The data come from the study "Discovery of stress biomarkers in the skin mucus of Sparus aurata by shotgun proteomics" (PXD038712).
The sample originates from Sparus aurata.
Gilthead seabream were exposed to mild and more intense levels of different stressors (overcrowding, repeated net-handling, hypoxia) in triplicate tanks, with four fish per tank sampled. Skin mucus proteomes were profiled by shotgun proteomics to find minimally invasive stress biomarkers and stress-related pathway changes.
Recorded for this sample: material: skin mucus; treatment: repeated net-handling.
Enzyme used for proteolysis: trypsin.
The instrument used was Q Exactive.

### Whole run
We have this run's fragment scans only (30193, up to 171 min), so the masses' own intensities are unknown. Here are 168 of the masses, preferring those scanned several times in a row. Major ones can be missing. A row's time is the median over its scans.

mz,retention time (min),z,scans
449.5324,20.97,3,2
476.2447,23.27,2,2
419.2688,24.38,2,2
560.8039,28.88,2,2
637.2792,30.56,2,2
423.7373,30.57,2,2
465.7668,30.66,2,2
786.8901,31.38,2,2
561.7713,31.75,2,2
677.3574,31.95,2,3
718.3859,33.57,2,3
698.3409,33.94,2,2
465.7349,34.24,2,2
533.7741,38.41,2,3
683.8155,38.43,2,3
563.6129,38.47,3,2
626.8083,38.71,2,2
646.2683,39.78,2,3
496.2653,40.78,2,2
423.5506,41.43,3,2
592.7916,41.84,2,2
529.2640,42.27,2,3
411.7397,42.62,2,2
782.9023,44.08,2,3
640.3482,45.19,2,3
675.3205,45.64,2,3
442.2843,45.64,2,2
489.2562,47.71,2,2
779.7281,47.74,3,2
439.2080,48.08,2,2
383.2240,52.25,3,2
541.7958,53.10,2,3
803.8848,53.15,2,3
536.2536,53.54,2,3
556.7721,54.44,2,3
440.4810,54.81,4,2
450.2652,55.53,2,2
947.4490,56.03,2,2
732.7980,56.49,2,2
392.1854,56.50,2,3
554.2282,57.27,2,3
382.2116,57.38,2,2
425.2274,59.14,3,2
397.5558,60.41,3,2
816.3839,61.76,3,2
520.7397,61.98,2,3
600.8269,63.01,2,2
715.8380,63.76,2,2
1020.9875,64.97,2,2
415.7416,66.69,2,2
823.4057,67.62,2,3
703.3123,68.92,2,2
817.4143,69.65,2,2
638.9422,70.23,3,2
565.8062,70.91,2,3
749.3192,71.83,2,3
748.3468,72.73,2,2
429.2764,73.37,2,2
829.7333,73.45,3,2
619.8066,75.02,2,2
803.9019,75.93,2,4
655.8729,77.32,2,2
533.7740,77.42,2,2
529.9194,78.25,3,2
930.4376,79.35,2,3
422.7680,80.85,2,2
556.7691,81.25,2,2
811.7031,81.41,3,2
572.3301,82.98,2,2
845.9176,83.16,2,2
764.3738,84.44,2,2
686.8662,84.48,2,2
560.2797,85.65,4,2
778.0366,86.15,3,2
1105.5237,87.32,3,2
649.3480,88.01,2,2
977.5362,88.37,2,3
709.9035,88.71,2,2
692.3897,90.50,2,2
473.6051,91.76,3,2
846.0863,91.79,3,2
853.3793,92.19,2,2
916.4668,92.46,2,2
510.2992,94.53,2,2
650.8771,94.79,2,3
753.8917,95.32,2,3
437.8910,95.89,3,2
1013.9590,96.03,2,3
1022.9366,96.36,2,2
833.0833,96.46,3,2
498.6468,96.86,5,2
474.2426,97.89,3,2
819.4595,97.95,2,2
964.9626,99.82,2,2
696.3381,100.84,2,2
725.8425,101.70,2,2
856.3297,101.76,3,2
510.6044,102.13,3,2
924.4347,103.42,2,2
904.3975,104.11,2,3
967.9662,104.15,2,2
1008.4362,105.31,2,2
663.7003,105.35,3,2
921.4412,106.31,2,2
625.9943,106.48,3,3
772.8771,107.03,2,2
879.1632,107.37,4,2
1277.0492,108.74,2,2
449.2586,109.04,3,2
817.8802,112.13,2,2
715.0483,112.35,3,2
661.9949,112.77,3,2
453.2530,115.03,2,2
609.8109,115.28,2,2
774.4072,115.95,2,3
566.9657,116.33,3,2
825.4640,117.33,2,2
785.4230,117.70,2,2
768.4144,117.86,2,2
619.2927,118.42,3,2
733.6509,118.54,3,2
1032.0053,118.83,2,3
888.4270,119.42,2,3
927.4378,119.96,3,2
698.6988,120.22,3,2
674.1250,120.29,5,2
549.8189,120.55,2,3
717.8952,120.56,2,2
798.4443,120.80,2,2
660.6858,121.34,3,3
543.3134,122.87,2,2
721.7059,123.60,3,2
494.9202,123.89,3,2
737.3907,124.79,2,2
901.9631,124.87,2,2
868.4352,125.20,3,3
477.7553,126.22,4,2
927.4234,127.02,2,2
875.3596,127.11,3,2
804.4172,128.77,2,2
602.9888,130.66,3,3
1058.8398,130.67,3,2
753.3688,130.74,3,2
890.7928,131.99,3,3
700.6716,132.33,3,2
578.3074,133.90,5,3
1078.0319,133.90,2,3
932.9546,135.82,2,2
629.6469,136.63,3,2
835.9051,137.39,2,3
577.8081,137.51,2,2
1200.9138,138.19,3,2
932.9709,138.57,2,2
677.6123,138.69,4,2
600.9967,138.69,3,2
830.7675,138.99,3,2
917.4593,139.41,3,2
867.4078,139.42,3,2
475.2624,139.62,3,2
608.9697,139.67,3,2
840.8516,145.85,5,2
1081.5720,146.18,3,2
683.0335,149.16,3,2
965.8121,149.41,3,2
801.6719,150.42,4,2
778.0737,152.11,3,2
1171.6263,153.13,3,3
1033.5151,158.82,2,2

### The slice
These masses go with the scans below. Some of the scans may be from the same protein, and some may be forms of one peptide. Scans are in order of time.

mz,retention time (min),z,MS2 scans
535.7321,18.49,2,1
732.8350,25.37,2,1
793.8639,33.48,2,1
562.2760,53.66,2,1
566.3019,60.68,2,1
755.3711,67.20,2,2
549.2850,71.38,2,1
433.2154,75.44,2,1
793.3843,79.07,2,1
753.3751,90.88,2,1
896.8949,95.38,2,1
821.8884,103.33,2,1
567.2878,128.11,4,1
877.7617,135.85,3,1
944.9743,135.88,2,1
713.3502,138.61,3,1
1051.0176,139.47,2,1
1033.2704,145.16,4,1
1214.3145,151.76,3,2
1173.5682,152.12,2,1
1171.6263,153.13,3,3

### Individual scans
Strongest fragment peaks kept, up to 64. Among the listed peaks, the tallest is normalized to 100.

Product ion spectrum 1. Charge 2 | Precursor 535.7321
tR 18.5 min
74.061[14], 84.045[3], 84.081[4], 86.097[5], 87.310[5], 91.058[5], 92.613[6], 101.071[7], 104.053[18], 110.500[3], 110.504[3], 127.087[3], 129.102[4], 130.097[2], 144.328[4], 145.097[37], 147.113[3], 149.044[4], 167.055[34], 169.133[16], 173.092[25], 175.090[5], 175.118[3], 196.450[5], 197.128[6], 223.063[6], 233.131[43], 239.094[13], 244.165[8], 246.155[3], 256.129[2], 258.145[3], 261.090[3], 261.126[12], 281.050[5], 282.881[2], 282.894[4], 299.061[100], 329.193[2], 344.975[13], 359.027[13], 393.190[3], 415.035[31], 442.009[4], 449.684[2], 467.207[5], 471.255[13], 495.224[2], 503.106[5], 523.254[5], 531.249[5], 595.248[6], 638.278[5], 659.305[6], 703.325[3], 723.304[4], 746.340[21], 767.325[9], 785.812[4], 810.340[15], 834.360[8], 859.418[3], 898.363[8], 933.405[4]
Assignments: 147.113 y1, 523.254 y4, 638.278 y5, 767.325 y6, 898.363 y7, 449.684 y7^2, 173.092 b2, 129.102 y1-H2O, 258.145 y2-NH3, 703.325 y6-CH4SO, 834.360 y7-CH4SO, 74.061 a1, 145.097 a2, 84.045 Imm-E-H2O, 84.081 Imm-K-NH3, 101.071 Imm-Q, 104.053 Imm-M
Best candidate: TAMEDTM[Oxidation]QK (90%)
From: UMP-CMP kinase (CMPK1, A0A671WXY1)

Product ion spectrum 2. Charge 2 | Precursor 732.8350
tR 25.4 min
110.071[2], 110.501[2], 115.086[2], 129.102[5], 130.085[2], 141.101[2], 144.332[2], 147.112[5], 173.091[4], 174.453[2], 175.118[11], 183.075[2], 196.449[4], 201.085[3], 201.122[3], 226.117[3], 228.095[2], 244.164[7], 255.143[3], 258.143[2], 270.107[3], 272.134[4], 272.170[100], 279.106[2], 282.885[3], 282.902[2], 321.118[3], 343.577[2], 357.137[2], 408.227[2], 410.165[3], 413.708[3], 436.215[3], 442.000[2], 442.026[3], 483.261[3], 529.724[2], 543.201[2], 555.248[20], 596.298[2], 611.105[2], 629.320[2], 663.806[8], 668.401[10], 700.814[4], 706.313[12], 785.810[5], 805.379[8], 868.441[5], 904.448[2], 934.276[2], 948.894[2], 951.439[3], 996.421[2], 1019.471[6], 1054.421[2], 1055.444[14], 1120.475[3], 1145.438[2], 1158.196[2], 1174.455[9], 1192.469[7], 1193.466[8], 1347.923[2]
Assignments: 147.112 y1, 244.164 y2, 706.313 y6, 805.379 y7, 904.448 y8, 1019.471 y9, 201.085 b2, 129.102 y1-H2O, 130.085 y1-NH3, 183.075 b2-H2O, 270.107 b3-H2O, 357.137 b4-H2O, 543.201 b6-H2O, 173.091 a2
Best candidate: EASSADVVSC[Carbamidomethyl]SQPK (99%)
From: TP53-binding protein 1 (TP53BP1, A0A671WCW3)

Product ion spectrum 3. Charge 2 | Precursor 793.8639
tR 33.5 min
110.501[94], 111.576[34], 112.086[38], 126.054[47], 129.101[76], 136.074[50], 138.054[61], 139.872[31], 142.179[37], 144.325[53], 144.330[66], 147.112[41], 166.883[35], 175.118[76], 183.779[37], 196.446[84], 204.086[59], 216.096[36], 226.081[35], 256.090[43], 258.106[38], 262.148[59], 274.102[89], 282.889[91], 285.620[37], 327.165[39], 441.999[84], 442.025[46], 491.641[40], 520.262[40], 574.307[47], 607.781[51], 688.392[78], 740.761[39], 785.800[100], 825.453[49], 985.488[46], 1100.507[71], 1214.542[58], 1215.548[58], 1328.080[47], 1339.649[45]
Assignments: 175.118 y1, 262.148 y2, 688.392 y6, 825.453 y7, 985.488 y8, 1100.507 y9, 1214.542 y10, 607.781 y10^2, 274.102 b3, 256.090 b3-H2O, 112.086 Imm-R-NH3, 1215.548 y10 iso1
Best candidate: GDTVNDC[Carbamidomethyl]HAEIISR (99%)
From: Adenosine deaminase RNA specific (adar, A0A671WCS5)

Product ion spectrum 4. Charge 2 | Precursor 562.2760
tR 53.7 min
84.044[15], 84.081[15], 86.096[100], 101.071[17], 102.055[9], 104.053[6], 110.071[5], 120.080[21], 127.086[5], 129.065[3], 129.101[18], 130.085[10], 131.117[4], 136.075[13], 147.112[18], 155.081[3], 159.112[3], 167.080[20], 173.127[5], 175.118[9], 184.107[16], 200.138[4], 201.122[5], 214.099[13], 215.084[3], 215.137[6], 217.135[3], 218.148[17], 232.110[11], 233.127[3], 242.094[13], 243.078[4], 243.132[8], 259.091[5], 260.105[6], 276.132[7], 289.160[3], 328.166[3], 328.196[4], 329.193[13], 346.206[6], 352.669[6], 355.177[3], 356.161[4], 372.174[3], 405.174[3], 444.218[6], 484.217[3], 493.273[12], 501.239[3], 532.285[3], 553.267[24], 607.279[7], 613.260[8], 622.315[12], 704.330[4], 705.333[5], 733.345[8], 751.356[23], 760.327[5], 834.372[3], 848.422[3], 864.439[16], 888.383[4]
Assignments: 147.112 y1, 218.148 y2, 346.206 y3, 493.273 y4, 622.315 y5, 751.356 y6, 864.439 y7, 260.105 b2, 129.101 y1-H2O, 130.085 y1-NH3, 200.138 y2-H2O, 201.122 y2-NH3, 328.196 y3-H2O, 733.345 y6-H2O, 242.094 b2-H2O, 243.078 b2-NH3, 355.177 b3-H2O, 356.161 b3-NH3, 484.217 b4-H2O, 613.260 b5-H2O, 760.327 b6-H2O, 888.383 b7-H2O, 101.071 a1, 232.110 a2, 553.267 precursor-H2O^2, 215.137 internal IE-CO, 243.132 internal IE, 259.091 internal EE, 276.132 internal FQ, 372.174 internal IEE, 405.174 internal EFQ, 84.044 Imm-E-H2O, 84.081 Imm-K-NH3, 86.096 Imm-L/I, 102.055 Imm-E, 104.053 Imm-M, 120.080 Imm-F
Best candidate: QMIEEFQAK (99%)
From: Si:dkey-17e16.9 (LOC115573718, A0A671WXM6)
Probable co-eluting peptide: IFRDGEDSGPYDGPR, charge 3, m/z 560.92; its peaks: 175.118 y1, 329.193 y3, 444.218 y4, 532.285 b4, 607.279 y5, 704.330 y6

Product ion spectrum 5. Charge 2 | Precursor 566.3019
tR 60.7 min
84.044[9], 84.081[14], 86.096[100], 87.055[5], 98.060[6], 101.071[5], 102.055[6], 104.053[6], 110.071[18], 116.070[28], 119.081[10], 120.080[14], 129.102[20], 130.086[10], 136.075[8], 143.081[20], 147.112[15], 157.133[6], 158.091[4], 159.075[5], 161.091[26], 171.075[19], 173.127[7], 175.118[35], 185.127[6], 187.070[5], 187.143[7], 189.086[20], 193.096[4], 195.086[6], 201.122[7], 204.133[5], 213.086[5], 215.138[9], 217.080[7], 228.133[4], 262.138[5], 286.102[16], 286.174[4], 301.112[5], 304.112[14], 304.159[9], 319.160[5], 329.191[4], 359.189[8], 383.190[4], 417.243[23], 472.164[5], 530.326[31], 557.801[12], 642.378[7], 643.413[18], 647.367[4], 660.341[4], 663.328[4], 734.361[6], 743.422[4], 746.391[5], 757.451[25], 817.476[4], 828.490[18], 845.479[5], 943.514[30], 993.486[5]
Assignments: 175.118 y1, 304.159 y2, 417.243 y3, 530.326 y4, 643.413 y5, 757.451 y6, 828.490 y7, 943.514 y8, 189.086 b2, 304.112 b3, 158.091 y1-NH3, 171.075 b2-H2O, 286.102 b3-H2O, 472.164 b5-NH3, 161.091 a2, 159.075 internal DA-CO, 187.070 internal DA, 217.080 internal TD, 228.133 internal NL, 301.112 internal DAN, 84.044 Imm-E-H2O, 86.096 Imm-L/I, 87.055 Imm-N, 102.055 Imm-E
Best candidate: STDANLILER (99%)
From: Single-stranded DNA-binding protein (SSBP1, A0A671XC38)

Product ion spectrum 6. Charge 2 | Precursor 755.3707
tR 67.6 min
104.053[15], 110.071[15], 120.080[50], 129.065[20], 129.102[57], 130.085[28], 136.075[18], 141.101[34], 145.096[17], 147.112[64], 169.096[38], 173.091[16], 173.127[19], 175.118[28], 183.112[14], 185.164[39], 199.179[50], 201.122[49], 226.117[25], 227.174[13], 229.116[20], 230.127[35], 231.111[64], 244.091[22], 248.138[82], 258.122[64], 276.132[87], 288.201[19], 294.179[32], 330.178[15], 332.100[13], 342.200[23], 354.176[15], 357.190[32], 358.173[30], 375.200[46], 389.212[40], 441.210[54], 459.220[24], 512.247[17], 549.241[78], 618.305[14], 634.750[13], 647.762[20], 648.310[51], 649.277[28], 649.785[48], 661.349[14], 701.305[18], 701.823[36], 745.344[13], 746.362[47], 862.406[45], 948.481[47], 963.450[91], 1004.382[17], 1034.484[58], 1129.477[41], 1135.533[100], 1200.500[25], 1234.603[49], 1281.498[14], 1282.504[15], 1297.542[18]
Assignments: 147.112 y1, 389.212 y4, 549.241 y5, 648.310 y6, 862.406 y8, 963.450 y9, 1034.484 y10, 1135.533 y11, 1234.603 y12, 276.132 b2, 375.200 b3, 129.102 y1-H2O, 130.085 y1-NH3, 201.122 y2-NH3, 258.122 b2-H2O, 357.190 b3-H2O, 358.173 b3-NH3, 459.220 b4-NH3, 745.344 b7-H2O, 248.138 a2, 746.362 precursor-H2O^2, 145.096 internal TA-CO, 173.091 internal TA, 332.100 internal C[Carbamidomethyl]GN, 120.080 Imm-F
Best candidate: QFVTATDVVC[Carbamidomethyl]GNAK (99%)
From: Plastin-3 (LOC115568982, A0A671WPF7)

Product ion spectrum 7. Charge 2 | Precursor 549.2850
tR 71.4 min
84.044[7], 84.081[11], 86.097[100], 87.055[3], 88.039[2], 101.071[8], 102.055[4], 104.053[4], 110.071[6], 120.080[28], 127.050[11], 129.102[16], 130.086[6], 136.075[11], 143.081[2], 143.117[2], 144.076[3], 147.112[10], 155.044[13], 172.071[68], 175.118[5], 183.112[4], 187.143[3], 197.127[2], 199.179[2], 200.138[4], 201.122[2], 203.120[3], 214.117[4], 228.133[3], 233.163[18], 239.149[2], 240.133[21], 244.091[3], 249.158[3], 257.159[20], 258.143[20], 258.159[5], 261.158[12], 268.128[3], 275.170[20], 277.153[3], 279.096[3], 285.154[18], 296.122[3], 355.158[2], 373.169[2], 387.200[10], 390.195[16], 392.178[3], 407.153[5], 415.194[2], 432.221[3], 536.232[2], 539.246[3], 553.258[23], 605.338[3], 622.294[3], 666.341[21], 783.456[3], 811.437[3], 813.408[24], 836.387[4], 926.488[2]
Assignments: 147.112 y1, 275.170 y2, 390.195 y3, 553.258 y4, 666.341 y5, 813.408 y6, 926.488 y7, 172.071 b2, 285.154 b3, 432.221 b4, 129.102 y1-H2O, 130.086 y1-NH3, 258.143 y2-NH3, 373.169 y3-NH3, 536.232 y4-NH3, 155.044 b2-NH3, 268.128 b3-NH3, 415.194 b4-NH3, 144.076 a2, 257.159 a3, 200.138 internal NI-CO, 228.133 internal NI, 233.163 internal IF-CO, 244.091 internal DQ, 249.158 internal IY-CO, 261.158 internal IF, 277.153 internal IY, 279.096 internal YD, 392.178 internal IYD, 407.153 internal YDQ, 539.246 internal FIYD, 84.044 Imm-Q-NH3, 84.081 Imm-K-NH3, 86.097 Imm-L/I, 87.055 Imm-N, 88.039 Imm-D, 101.071 Imm-Q, 120.080 Imm-F, 136.075 Imm-Y
Best candidate: GNIFIYDQK (99%)
From: Si:dkey-17e16.9 (LOC115573718, A0A671WXM6)

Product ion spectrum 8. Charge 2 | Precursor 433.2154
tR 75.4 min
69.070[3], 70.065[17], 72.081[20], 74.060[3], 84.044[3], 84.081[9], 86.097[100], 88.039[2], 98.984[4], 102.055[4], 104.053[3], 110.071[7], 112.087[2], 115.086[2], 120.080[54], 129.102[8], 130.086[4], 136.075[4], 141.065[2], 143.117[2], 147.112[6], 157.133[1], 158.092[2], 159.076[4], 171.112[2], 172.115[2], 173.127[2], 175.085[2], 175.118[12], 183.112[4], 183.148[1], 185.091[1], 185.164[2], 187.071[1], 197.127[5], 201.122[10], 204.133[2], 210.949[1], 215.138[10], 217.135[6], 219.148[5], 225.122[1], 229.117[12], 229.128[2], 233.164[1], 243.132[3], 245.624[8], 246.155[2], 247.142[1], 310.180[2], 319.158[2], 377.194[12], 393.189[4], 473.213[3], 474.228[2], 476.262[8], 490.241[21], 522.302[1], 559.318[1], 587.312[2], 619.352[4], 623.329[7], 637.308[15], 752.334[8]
Assignments: 175.118 y1, 393.189 y3, 490.241 y4, 245.624 y4^2, 637.308 y5, 319.158 y5^2, 752.334 y6, 229.117 b2, 158.092 y1-NH3, 473.213 y4-NH3, 201.122 a2, 185.091 internal PS, 70.065 Imm-P, 86.097 Imm-L/I, 88.039 Imm-D, 104.053 Imm-M, 112.087 Imm-R-NH3, 120.080 Imm-F
Best candidate: IDFPSMR (99%)
From: Lactoylglutathione lyase (GLO1, A0A671U0Q2)

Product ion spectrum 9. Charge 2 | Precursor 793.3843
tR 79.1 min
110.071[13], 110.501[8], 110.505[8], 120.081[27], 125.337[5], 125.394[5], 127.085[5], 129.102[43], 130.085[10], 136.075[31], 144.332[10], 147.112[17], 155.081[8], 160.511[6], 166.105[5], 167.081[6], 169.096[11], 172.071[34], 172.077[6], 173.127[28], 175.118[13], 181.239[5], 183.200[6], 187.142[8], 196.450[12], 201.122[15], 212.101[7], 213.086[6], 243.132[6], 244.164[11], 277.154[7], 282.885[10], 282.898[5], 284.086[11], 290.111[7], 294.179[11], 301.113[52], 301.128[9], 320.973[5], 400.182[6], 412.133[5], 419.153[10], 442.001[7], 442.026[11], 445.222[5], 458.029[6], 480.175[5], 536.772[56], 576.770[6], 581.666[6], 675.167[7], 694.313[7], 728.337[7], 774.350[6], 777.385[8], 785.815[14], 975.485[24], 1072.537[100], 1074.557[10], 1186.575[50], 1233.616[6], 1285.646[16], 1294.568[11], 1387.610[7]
Assignments: 175.118 y1, 777.385 y6, 975.485 y8, 1072.537 y9, 536.772 y9^2, 1186.575 y10, 1285.646 y11, 172.071 b2, 301.113 b3, 400.182 b4, 284.086 b3-NH3, 173.127 internal LS-CO, 201.122 internal LS, 212.101 internal NP, 243.132 internal EL
Best candidate: NGEVNPPTWELSSR (99%)
From: Adenosine deaminase RNA specific (adar, A0A671WCS5)

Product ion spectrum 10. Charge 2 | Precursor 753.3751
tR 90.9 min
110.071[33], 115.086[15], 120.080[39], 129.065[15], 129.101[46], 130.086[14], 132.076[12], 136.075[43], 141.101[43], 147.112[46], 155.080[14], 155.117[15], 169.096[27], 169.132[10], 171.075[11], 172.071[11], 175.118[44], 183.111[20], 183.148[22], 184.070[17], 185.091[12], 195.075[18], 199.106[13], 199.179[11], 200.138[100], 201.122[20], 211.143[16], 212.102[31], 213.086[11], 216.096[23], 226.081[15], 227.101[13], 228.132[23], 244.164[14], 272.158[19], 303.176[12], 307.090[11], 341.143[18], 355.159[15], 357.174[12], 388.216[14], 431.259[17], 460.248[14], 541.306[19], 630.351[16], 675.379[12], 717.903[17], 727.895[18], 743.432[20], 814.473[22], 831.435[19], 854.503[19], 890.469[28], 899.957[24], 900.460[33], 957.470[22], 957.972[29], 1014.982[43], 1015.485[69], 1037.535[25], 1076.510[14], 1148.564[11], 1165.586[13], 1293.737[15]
Assignments: 147.112 y1, 431.259 y4, 675.379 y6, 890.469 y8, 1037.535 y9, 1165.586 y10, 212.102 b2, 341.143 b3, 129.101 y1-H2O, 130.086 y1-NH3, 1148.564 y10-NH3, 195.075 b2-NH3, 120.080 Imm-F
Best candidate: NPEQFNTMLANVK (99%)
From: Inositol-1-monophosphatase (IMPA1, A0A671WDT3)

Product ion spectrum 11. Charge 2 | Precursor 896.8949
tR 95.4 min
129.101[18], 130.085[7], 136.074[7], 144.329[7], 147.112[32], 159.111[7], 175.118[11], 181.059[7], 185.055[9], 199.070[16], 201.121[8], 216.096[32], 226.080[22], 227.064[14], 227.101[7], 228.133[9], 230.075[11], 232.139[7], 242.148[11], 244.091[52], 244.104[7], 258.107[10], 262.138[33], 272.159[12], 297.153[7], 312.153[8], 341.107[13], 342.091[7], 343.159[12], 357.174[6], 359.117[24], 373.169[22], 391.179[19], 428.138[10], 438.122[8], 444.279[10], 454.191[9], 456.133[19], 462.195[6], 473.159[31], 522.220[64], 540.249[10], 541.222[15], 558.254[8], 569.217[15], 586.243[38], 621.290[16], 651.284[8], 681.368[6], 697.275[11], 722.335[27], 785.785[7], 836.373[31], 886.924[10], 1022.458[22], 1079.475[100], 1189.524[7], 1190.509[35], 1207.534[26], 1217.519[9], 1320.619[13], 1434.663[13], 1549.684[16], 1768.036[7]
Assignments: 147.112 y1, 262.138 y2, 391.179 y3, 522.220 y4, 621.290 y5, 722.335 y6, 836.373 y7, 1022.458 y8, 1079.475 y9, 1207.534 y10, 1320.619 y11, 1434.663 y12, 1549.684 y13, 244.091 b2, 359.117 b3, 473.159 b4, 586.243 b5, 129.101 y1-H2O, 130.085 y1-NH3, 373.169 y3-H2O, 1189.524 y10-H2O, 1190.509 y10-NH3, 226.080 b2-H2O, 227.064 b2-NH3, 341.107 b3-H2O, 342.091 b3-NH3, 456.133 b4-NH3, 569.217 b5-NH3, 697.275 b6-NH3, 216.096 a2, 201.121 internal TV, 228.133 internal NL, 230.075 internal DN, 242.148 internal LQ, 343.159 internal DNL
Best candidate: NEDNLQGWNTVMEDK (99%)
From: UMP-CMP kinase (CMPK1, A0A671WXY1)

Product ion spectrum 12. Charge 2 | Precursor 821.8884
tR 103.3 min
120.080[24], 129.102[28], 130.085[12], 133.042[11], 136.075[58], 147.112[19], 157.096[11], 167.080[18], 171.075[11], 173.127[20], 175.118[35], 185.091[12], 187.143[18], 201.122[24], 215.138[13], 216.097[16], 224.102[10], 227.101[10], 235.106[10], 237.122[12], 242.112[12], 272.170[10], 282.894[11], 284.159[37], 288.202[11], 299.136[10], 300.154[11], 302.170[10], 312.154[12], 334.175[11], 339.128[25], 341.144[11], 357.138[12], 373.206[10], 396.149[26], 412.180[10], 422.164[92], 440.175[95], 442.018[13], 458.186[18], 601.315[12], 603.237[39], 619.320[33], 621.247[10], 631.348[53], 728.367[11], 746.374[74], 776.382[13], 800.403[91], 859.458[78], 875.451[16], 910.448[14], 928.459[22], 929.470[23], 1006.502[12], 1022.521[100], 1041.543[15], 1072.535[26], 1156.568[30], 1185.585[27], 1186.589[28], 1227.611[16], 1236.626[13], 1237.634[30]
Assignments: 175.118 y1, 288.202 y2, 631.348 y5, 746.374 y6, 859.458 y7, 1022.521 y8, 1185.585 y9, 357.138 b4, 458.186 b5, 621.247 b6, 728.367 y6-H2O, 339.128 b4-H2O, 440.175 b5-H2O, 603.237 b6-H2O, 171.075 a2, 216.097 internal TN, 136.075 Imm-Y, 1186.589 y9 iso1
Best candidate: [Gln->pyro-Glu]-QSGTTYYIDTNQLR (99%)
From: Actin-like protein 6A (ACTL6A, A0A671Z003)

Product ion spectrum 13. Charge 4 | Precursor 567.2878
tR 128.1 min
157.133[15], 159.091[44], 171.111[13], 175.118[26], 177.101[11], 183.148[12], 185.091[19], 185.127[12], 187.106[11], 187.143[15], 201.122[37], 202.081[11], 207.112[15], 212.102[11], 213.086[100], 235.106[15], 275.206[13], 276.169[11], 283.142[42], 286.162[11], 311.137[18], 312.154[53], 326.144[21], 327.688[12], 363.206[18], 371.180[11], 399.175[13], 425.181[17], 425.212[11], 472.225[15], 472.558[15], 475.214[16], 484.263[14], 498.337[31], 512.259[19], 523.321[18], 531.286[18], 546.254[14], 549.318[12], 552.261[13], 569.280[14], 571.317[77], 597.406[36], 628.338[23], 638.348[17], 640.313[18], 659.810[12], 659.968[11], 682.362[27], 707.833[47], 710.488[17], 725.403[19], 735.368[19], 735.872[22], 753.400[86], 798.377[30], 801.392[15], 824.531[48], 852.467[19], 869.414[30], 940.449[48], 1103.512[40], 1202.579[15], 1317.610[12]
Assignments: 275.206 y2, 523.321 y4, 638.348 y5, 798.377 y6, 869.414 y7, 940.449 y8, 1103.512 y9, 552.261 y9^2, 1202.579 y10, 1317.610 y11, 707.833 y12^2, 472.225 y12^3, 399.175 b4, 512.259 b5, 569.280 b6, 682.362 b7, 753.400 b8, 852.467 b9, 177.101 a2, 371.180 a4, 484.263 a5, 725.403 a8, 312.154 internal VPD, 475.214 internal PDVY, 546.254 internal PDVYA, 472.558 y12^3 iso1
Best candidate: GFGHIGIAVPDVYAAC[Carbamidomethyl]DTFKK (99%)
From: Lactoylglutathione lyase (GLO1, A0A671U0Q2)

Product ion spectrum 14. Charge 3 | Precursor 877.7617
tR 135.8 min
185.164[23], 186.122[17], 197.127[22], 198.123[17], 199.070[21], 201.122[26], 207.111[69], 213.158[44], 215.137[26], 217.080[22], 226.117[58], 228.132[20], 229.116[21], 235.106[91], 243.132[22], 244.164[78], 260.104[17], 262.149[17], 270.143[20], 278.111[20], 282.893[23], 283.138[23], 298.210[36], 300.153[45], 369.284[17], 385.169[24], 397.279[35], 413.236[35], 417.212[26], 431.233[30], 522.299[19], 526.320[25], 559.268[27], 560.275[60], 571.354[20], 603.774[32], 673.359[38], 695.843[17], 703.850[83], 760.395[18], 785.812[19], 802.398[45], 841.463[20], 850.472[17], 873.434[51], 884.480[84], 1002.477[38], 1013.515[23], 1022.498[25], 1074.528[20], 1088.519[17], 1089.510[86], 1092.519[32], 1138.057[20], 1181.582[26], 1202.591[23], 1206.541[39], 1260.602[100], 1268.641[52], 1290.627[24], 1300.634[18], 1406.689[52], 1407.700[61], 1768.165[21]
Assignments: 431.233 y3, 560.275 y4, 673.359 y5, 802.398 y6, 873.434 y7, 1002.477 y8, 1089.510 y9, 1202.591 y10, 300.153 b3, 413.236 b4, 526.320 b5, 841.463 b8
Best candidate: AVELLSEVVQNC[Carbamidomethyl]SLSEAEIEQQR (90%)
From: Mitochondrial-processing peptidase subunit beta (UQCRC1, A0A671VLZ9)

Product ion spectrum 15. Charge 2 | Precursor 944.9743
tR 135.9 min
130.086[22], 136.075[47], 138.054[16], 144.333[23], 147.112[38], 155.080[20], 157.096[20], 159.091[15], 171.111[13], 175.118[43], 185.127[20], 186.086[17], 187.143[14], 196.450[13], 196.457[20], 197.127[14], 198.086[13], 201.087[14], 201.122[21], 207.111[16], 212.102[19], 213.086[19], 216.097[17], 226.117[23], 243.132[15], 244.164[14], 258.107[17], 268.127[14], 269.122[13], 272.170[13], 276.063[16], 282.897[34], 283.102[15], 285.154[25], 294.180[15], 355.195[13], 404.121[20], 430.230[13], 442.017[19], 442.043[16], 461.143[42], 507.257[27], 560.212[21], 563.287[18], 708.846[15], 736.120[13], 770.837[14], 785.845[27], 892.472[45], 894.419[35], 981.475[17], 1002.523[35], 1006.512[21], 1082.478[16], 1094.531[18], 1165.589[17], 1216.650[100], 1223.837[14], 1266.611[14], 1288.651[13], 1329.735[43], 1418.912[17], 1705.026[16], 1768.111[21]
Assignments: 147.112 y1, 294.180 y2, 892.472 y8, 1006.512 y9, 1216.650 y11, 1329.735 y12, 276.063 b2, 404.121 b3, 461.143 b4, 560.212 b5, 1094.531 b10, 130.086 y1-NH3, 285.154 internal QGV
Best candidate: DC[Carbamidomethyl]QGVLPINPSTEALFK (99%)
From: Plastin-3 (LOC115568982, A0A671WPF7)

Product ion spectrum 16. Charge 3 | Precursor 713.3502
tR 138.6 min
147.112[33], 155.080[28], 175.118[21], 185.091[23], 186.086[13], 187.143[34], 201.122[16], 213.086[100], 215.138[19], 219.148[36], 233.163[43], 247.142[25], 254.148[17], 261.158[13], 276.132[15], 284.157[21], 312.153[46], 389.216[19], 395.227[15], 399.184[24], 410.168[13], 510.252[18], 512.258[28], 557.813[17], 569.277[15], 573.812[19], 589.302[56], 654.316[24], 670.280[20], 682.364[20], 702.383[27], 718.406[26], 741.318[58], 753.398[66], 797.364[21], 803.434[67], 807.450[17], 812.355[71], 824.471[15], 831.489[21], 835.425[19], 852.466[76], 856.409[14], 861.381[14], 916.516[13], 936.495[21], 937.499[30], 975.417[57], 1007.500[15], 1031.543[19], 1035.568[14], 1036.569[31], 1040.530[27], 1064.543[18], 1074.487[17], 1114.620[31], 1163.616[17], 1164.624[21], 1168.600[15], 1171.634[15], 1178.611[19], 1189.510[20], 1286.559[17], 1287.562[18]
Relative to scan 13, this peptide measures about 128.09 Da lighter. Shared peaks include that scan's b5, b6, b7, b8 and b9. Shifted by that mass: that scan's y2 to 147.112 (y1 here), y4 to 395.227 (y3 here), y5 to 510.252 (y4 here), y6 to 670.280 (y5 here), y7 to 741.318 (y6 here).
Assignments: 147.112 y1, 395.227 y3, 510.252 y4, 670.280 y5, 741.318 y6, 812.355 y7, 975.417 y8, 1074.487 y9, 1189.510 y10, 1286.559 y11, 512.258 b5, 569.277 b6, 682.364 b7, 753.398 b8, 852.466 b9, 1064.543 b11, 1163.616 b12, 824.471 a9, 312.153 internal VPD, 1164.624 b12 iso1, 1287.562 y11 iso1
Best candidate: GFGHIGIAVPDVYAAC[Carbamidomethyl]DTFK (99%)
From: Lactoylglutathione lyase (GLO1, A0A671U0Q2)

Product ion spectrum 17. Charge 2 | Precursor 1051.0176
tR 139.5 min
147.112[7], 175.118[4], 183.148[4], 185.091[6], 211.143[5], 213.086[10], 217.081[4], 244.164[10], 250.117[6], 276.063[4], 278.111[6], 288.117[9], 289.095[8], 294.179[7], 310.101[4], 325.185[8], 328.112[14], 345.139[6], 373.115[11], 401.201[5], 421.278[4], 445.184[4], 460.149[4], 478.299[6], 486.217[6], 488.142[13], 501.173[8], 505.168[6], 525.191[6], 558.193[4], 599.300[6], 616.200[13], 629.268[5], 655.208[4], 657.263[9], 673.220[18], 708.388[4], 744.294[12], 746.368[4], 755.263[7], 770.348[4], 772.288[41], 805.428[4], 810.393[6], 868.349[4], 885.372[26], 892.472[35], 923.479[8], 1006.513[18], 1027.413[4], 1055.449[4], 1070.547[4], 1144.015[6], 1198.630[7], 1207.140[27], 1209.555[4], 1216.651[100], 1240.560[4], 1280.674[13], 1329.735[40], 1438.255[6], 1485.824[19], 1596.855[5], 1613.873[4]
Compared with scan 15, the neutral mass is about 212.09 Da heavier. The peaks in common include that scan's y1, y2, y8, y9, y11 and y12. Moved by the same mass: that scan's b2 to 488.142 (b4 here), b3 to 616.200 (b5 here), b4 to 673.220 (b6 here), b5 to 772.288 (b7 here).
Assignments: 147.112 y1, 294.179 y2, 478.299 y4, 708.388 y6, 892.472 y8, 1006.513 y9, 1216.651 y11, 1329.735 y12, 1485.824 y14, 1613.873 y15, 213.086 b2, 328.112 b3, 488.142 b4, 616.200 b5, 673.220 b6, 772.288 b7, 885.372 b8, 1209.555 b11, 1198.630 y11-H2O, 1596.855 y15-NH3, 310.101 b3-H2O, 655.208 b6-H2O, 755.263 b7-NH3, 868.349 b8-NH3, 185.091 a2, 460.149 a4, 744.294 a7, 183.148 internal LP-CO, 211.143 internal LP, 276.063 internal DC[Carbamidomethyl], 289.095 internal C[Carbamidomethyl]Q, 325.185 internal PIN, 373.115 internal PDC[Carbamidomethyl], 445.184 internal C[Carbamidomethyl]QGV, 486.217 internal PSTEA, 501.173 internal PDC[Carbamidomethyl]Q, 558.193 internal PDC[Carbamidomethyl]QG, 599.300 internal PSTEAL, 657.263 internal PDC[Carbamidomethyl]QGV
Best candidate: DPDC[Carbamidomethyl]QGVLPINPSTEALFK (99%)
From: Plastin-3 (LOC115568982, A0A671WPF7)

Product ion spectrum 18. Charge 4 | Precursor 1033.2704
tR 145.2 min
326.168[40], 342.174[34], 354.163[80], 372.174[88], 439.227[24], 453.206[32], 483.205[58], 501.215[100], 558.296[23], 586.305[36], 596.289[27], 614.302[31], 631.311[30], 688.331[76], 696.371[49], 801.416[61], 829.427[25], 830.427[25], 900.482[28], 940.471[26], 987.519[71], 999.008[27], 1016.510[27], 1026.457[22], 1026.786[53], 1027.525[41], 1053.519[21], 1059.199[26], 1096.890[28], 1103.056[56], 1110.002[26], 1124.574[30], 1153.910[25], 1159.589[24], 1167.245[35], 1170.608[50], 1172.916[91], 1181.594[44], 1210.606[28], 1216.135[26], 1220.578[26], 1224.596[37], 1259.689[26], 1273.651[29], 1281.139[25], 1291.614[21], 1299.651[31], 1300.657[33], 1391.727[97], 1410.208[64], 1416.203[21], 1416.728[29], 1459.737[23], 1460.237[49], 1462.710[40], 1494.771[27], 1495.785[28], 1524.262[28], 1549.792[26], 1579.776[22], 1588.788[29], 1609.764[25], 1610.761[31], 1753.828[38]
Assignments: 631.311 y6, 688.331 y7, 801.416 y8, 900.482 y9, 987.519 y10, 1124.574 y11, 1181.594 y12, 1391.727 y14, 696.371 y14^2, 1549.792 y16, 999.008 y20^2, 1103.056 y22^2, 1159.589 y23^2, 1216.135 y24^2, 1273.651 y25^2, 1410.208 y27^2, 940.471 y27^3, 1459.737 y28^2, 1524.262 y29^2, 1016.510 y29^3, 1059.199 y30^3, 1096.890 y31^3, 1153.910 y33^3, 1172.916 y34^3, 1210.606 y35^3, 372.174 b3, 501.215 b4, 614.302 b5, 1167.245 b33^3, 830.427 y17-H2O^2, 1579.776 y30-NH3^2, 354.163 b3-H2O, 483.205 b4-H2O, 596.289 b5-H2O, 586.305 a5, 342.174 internal IGGN, 1460.237 y28^2 iso1
Best candidate: ELEEIGGNLQEVC[Carbamidomethyl]LDLLHATAFQGTPLGHSVLGPSSNAR (99%)
From: Mitochondrial-processing peptidase subunit beta (UQCRC1, A0A671VLZ9)

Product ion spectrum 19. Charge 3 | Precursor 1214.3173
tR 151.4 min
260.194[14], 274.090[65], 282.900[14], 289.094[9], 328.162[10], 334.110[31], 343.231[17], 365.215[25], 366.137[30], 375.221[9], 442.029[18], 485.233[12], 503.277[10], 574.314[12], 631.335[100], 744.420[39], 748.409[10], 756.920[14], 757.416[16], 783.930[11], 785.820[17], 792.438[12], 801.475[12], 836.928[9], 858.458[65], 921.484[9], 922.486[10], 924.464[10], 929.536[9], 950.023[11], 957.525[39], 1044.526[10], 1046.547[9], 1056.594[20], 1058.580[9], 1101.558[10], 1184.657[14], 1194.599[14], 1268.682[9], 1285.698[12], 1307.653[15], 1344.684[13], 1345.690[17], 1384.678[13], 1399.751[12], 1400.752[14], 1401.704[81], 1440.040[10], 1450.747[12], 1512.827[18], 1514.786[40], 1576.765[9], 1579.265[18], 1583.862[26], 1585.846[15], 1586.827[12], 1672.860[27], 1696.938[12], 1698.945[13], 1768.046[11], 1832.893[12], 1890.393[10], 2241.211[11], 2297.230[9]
Assignments: 260.194 y2, 375.221 y3, 503.277 y4, 574.314 y5, 631.335 y6, 744.420 y7, 858.458 y8, 957.525 y9, 1056.594 y10, 1184.657 y11, 1344.684 y12, 1401.704 y13, 1514.786 y14, 1672.860 y16, 836.928 y16^2, 343.231 b3, 801.475 b7, 929.536 b8, 1058.580 b9, 1285.698 b11, 1399.751 b12, 1512.827 b13, 756.920 b13^2, 1583.862 b14, 792.438 b14^2, 1696.938 b15, 2297.230 b22, 1384.678 y13-NH3, 1268.682 b11-NH3, 748.409 b13-NH3^2, 783.930 b14-NH3^2, 289.094 internal C[Carbamidomethyl]Q, 485.233 internal IQEN, 757.416 b13^2 iso1, 1345.690 y12 iso1, 1400.752 b12 iso1
Best candidate: KLTPFTIQENLNLALNSASAIGC[Carbamidomethyl]QVVNIGAQDLK (99%)
From: Plastin-3 (LOC115568982, A0A671WPF7)

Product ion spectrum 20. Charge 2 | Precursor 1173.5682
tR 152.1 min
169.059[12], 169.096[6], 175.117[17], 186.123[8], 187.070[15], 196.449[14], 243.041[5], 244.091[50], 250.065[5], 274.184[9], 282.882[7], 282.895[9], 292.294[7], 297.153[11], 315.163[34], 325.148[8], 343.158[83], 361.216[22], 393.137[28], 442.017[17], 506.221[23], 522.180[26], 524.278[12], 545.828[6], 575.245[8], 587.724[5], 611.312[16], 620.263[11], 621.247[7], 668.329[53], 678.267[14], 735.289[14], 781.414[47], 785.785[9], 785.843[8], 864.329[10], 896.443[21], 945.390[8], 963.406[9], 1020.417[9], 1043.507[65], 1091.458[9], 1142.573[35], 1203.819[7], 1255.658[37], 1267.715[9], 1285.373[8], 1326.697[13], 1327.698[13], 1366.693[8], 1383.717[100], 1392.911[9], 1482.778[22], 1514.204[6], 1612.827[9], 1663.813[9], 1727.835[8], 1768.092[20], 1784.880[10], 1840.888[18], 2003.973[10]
Assignments: 175.117 y1, 274.184 y2, 361.216 y3, 524.278 y4, 611.312 y5, 668.329 y6, 781.414 y7, 896.443 y8, 1043.507 y9, 1142.573 y10, 1255.658 y11, 1326.697 y12, 1383.717 y13, 1482.778 y14, 1840.888 y18, 187.070 b2, 244.091 b3, 343.158 b4, 506.221 b5, 620.263 b7, 735.289 b8, 864.329 b9, 963.406 b10, 1020.417 b11, 1091.458 b12, 1366.693 y13-NH3, 169.059 b2-H2O, 325.148 b4-H2O, 945.390 b10-H2O, 315.163 a4, 393.137 internal YGGD, 1327.698 y12 iso1
Best candidate: [Acetyl]-SGGVYGGDEVGALVFDIGSYSVR (99%)
From: Actin-like protein 6A (ACTL6A, A0A671Z003)

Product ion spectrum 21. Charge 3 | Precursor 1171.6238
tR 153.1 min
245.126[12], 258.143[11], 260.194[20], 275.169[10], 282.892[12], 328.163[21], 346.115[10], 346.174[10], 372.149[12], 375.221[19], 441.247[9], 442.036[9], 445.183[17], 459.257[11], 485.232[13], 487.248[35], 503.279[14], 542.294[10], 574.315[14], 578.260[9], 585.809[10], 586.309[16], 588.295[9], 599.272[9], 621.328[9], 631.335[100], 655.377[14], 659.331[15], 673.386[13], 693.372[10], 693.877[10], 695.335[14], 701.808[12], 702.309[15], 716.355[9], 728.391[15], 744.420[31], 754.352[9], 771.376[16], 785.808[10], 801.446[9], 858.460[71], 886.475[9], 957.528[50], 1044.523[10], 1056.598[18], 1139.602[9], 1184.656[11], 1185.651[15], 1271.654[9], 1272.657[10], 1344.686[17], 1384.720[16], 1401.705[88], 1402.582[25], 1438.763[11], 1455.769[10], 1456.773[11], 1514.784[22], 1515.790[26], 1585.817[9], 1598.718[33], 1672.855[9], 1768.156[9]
Relative to scan 19, the neutral mass is about 128.08 Da lighter. The peaks in common include scan 19's y8, y9, y10, y11, y12, y13, y14 and y16. Moved by the same mass: that scan's b7 to 673.386 (b6 here), b8 to 801.446 (b7 here), b12 to 1271.654 (b11 here), b14 to 1455.769 (b13 here).
Assignments: 260.194 y2, 375.221 y3, 503.279 y4, 574.315 y5, 631.335 y6, 744.420 y7, 858.460 y8, 957.528 y9, 1056.598 y10, 1184.656 y11, 1344.686 y12, 1401.705 y13, 1514.784 y14, 1585.817 y15, 1672.855 y16, 459.257 b4, 673.386 b6, 801.446 b7, 1044.523 b9, 1271.654 b11, 1455.769 b13, 441.247 b4-H2O, 542.294 b5-H2O, 655.377 b6-H2O, 1139.602 b10-H2O, 245.126 internal PF, 328.163 internal TPF-H2O, 346.115 internal GC[Carbamidomethyl]Q, 346.174 internal TPF, 372.149 internal QEN, 445.183 internal GC[Carbamidomethyl]QV, 485.232 internal IQEN, 716.355 internal PFTIQE, 1185.651 y11 iso1, 1272.657 b11 iso1, 1456.773 b13 iso1, 1515.790 y14 iso1
Best candidate: LTPFTIQENLNLALNSASAIGC[Carbamidomethyl]QVVNIGAQDLK (99%)
From: Plastin-3 (LOC115568982, A0A671WPF7)

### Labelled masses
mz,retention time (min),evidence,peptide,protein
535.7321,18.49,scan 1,TAMEDTM[Oxidation]QK,CMPK1
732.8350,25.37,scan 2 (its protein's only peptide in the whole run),EASSADVVSC[Carbamidomethyl]SQPK,TP53BP1 (rests on one peptide)
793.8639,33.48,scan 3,GDTVNDC[Carbamidomethyl]HAEIISR,adar
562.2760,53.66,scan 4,QMIEEFQAK,Si:dkey-17e16.9 (A0A671WXM6)
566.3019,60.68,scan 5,STDANLILER,SSBP1
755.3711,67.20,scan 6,QFVTATDVVC[Carbamidomethyl]GNAK,Plastin-3 (A0A671WPF7)
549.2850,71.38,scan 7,GNIFIYDQK,Si:dkey-17e16.9 (A0A671WXM6)
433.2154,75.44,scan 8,IDFPSMR,GLO1
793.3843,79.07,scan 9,NGEVNPPTWELSSR,adar
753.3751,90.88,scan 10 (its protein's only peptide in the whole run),NPEQFNTMLANVK,IMPA1 (rests on one peptide)
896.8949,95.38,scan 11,NEDNLQGWNTVMEDK,CMPK1
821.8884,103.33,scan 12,[Gln->pyro-Glu]-QSGTTYYIDTNQLR,ACTL6A
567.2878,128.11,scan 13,GFGHIGIAVPDVYAAC[Carbamidomethyl]DTFKK,GLO1
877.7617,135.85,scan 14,AVELLSEVVQNC[Carbamidomethyl]SLSEAEIEQQR,UQCRC1
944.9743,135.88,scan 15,DC[Carbamidomethyl]QGVLPINPSTEALFK,Plastin-3 (A0A671WPF7)
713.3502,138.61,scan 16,GFGHIGIAVPDVYAAC[Carbamidomethyl]DTFK,GLO1
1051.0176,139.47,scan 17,DPDC[Carbamidomethyl]QGVLPINPSTEALFK,Plastin-3 (A0A671WPF7)
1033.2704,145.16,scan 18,ELEEIGGNLQEVC[Carbamidomethyl]LDLLHATAFQGTPLGHSVLGPSSNAR,UQCRC1
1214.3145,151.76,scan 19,KLTPFTIQENLNLALNSASAIGC[Carbamidomethyl]QVVNIGAQDLK,Plastin-3 (A0A671WPF7)
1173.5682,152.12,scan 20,[Acetyl]-SGGVYGGDEVGALVFDIGSYSVR,ACTL6A
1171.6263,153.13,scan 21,LTPFTIQENLNLALNSASAIGC[Carbamidomethyl]QVVNIGAQDLK,Plastin-3 (A0A671WPF7)

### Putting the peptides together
- Scans 1 and 11: 2 peptides of UMP-CMP kinase (CMPK1, A0A671WXY1). These scans cover residues 97-105 and 120-134 of its 219 residues.
- Scans 3 and 9: 2 peptides of Adenosine deaminase RNA specific (adar, A0A671WCS5). These scans cover residues 468-481 and 1030-1043 of its 1378 residues.
- Scans 4 and 7: 2 peptides of Si:dkey-17e16.9 (LOC115573718, A0A671WXM6). These scans cover residues 254-262 and 592-600 of its 633 residues.
- Scans 6, 15, 17, 19 and 21: 5 peptides of Plastin-3 (LOC115568982, A0A671WPF7). These scans cover residues 118-136, 165-198 and 335-348 of its 612 residues.
- Scans 8, 13 and 16: 3 peptides of Lactoylglutathione lyase (GLO1, A0A671U0Q2). These scans cover residues 63-69 and 126-146 of its 188 residues.
- Scans 12 and 20: 2 peptides of Actin-like protein 6A (ACTL6A, A0A671Z003). These scans cover residues 2-24 and 63-76 of its 429 residues.
- Scans 14 and 18: 2 peptides of Mitochondrial-processing peptidase subunit beta (UQCRC1, A0A671VLZ9). These scans cover residues 213-235 and 241-279 of its 550 residues.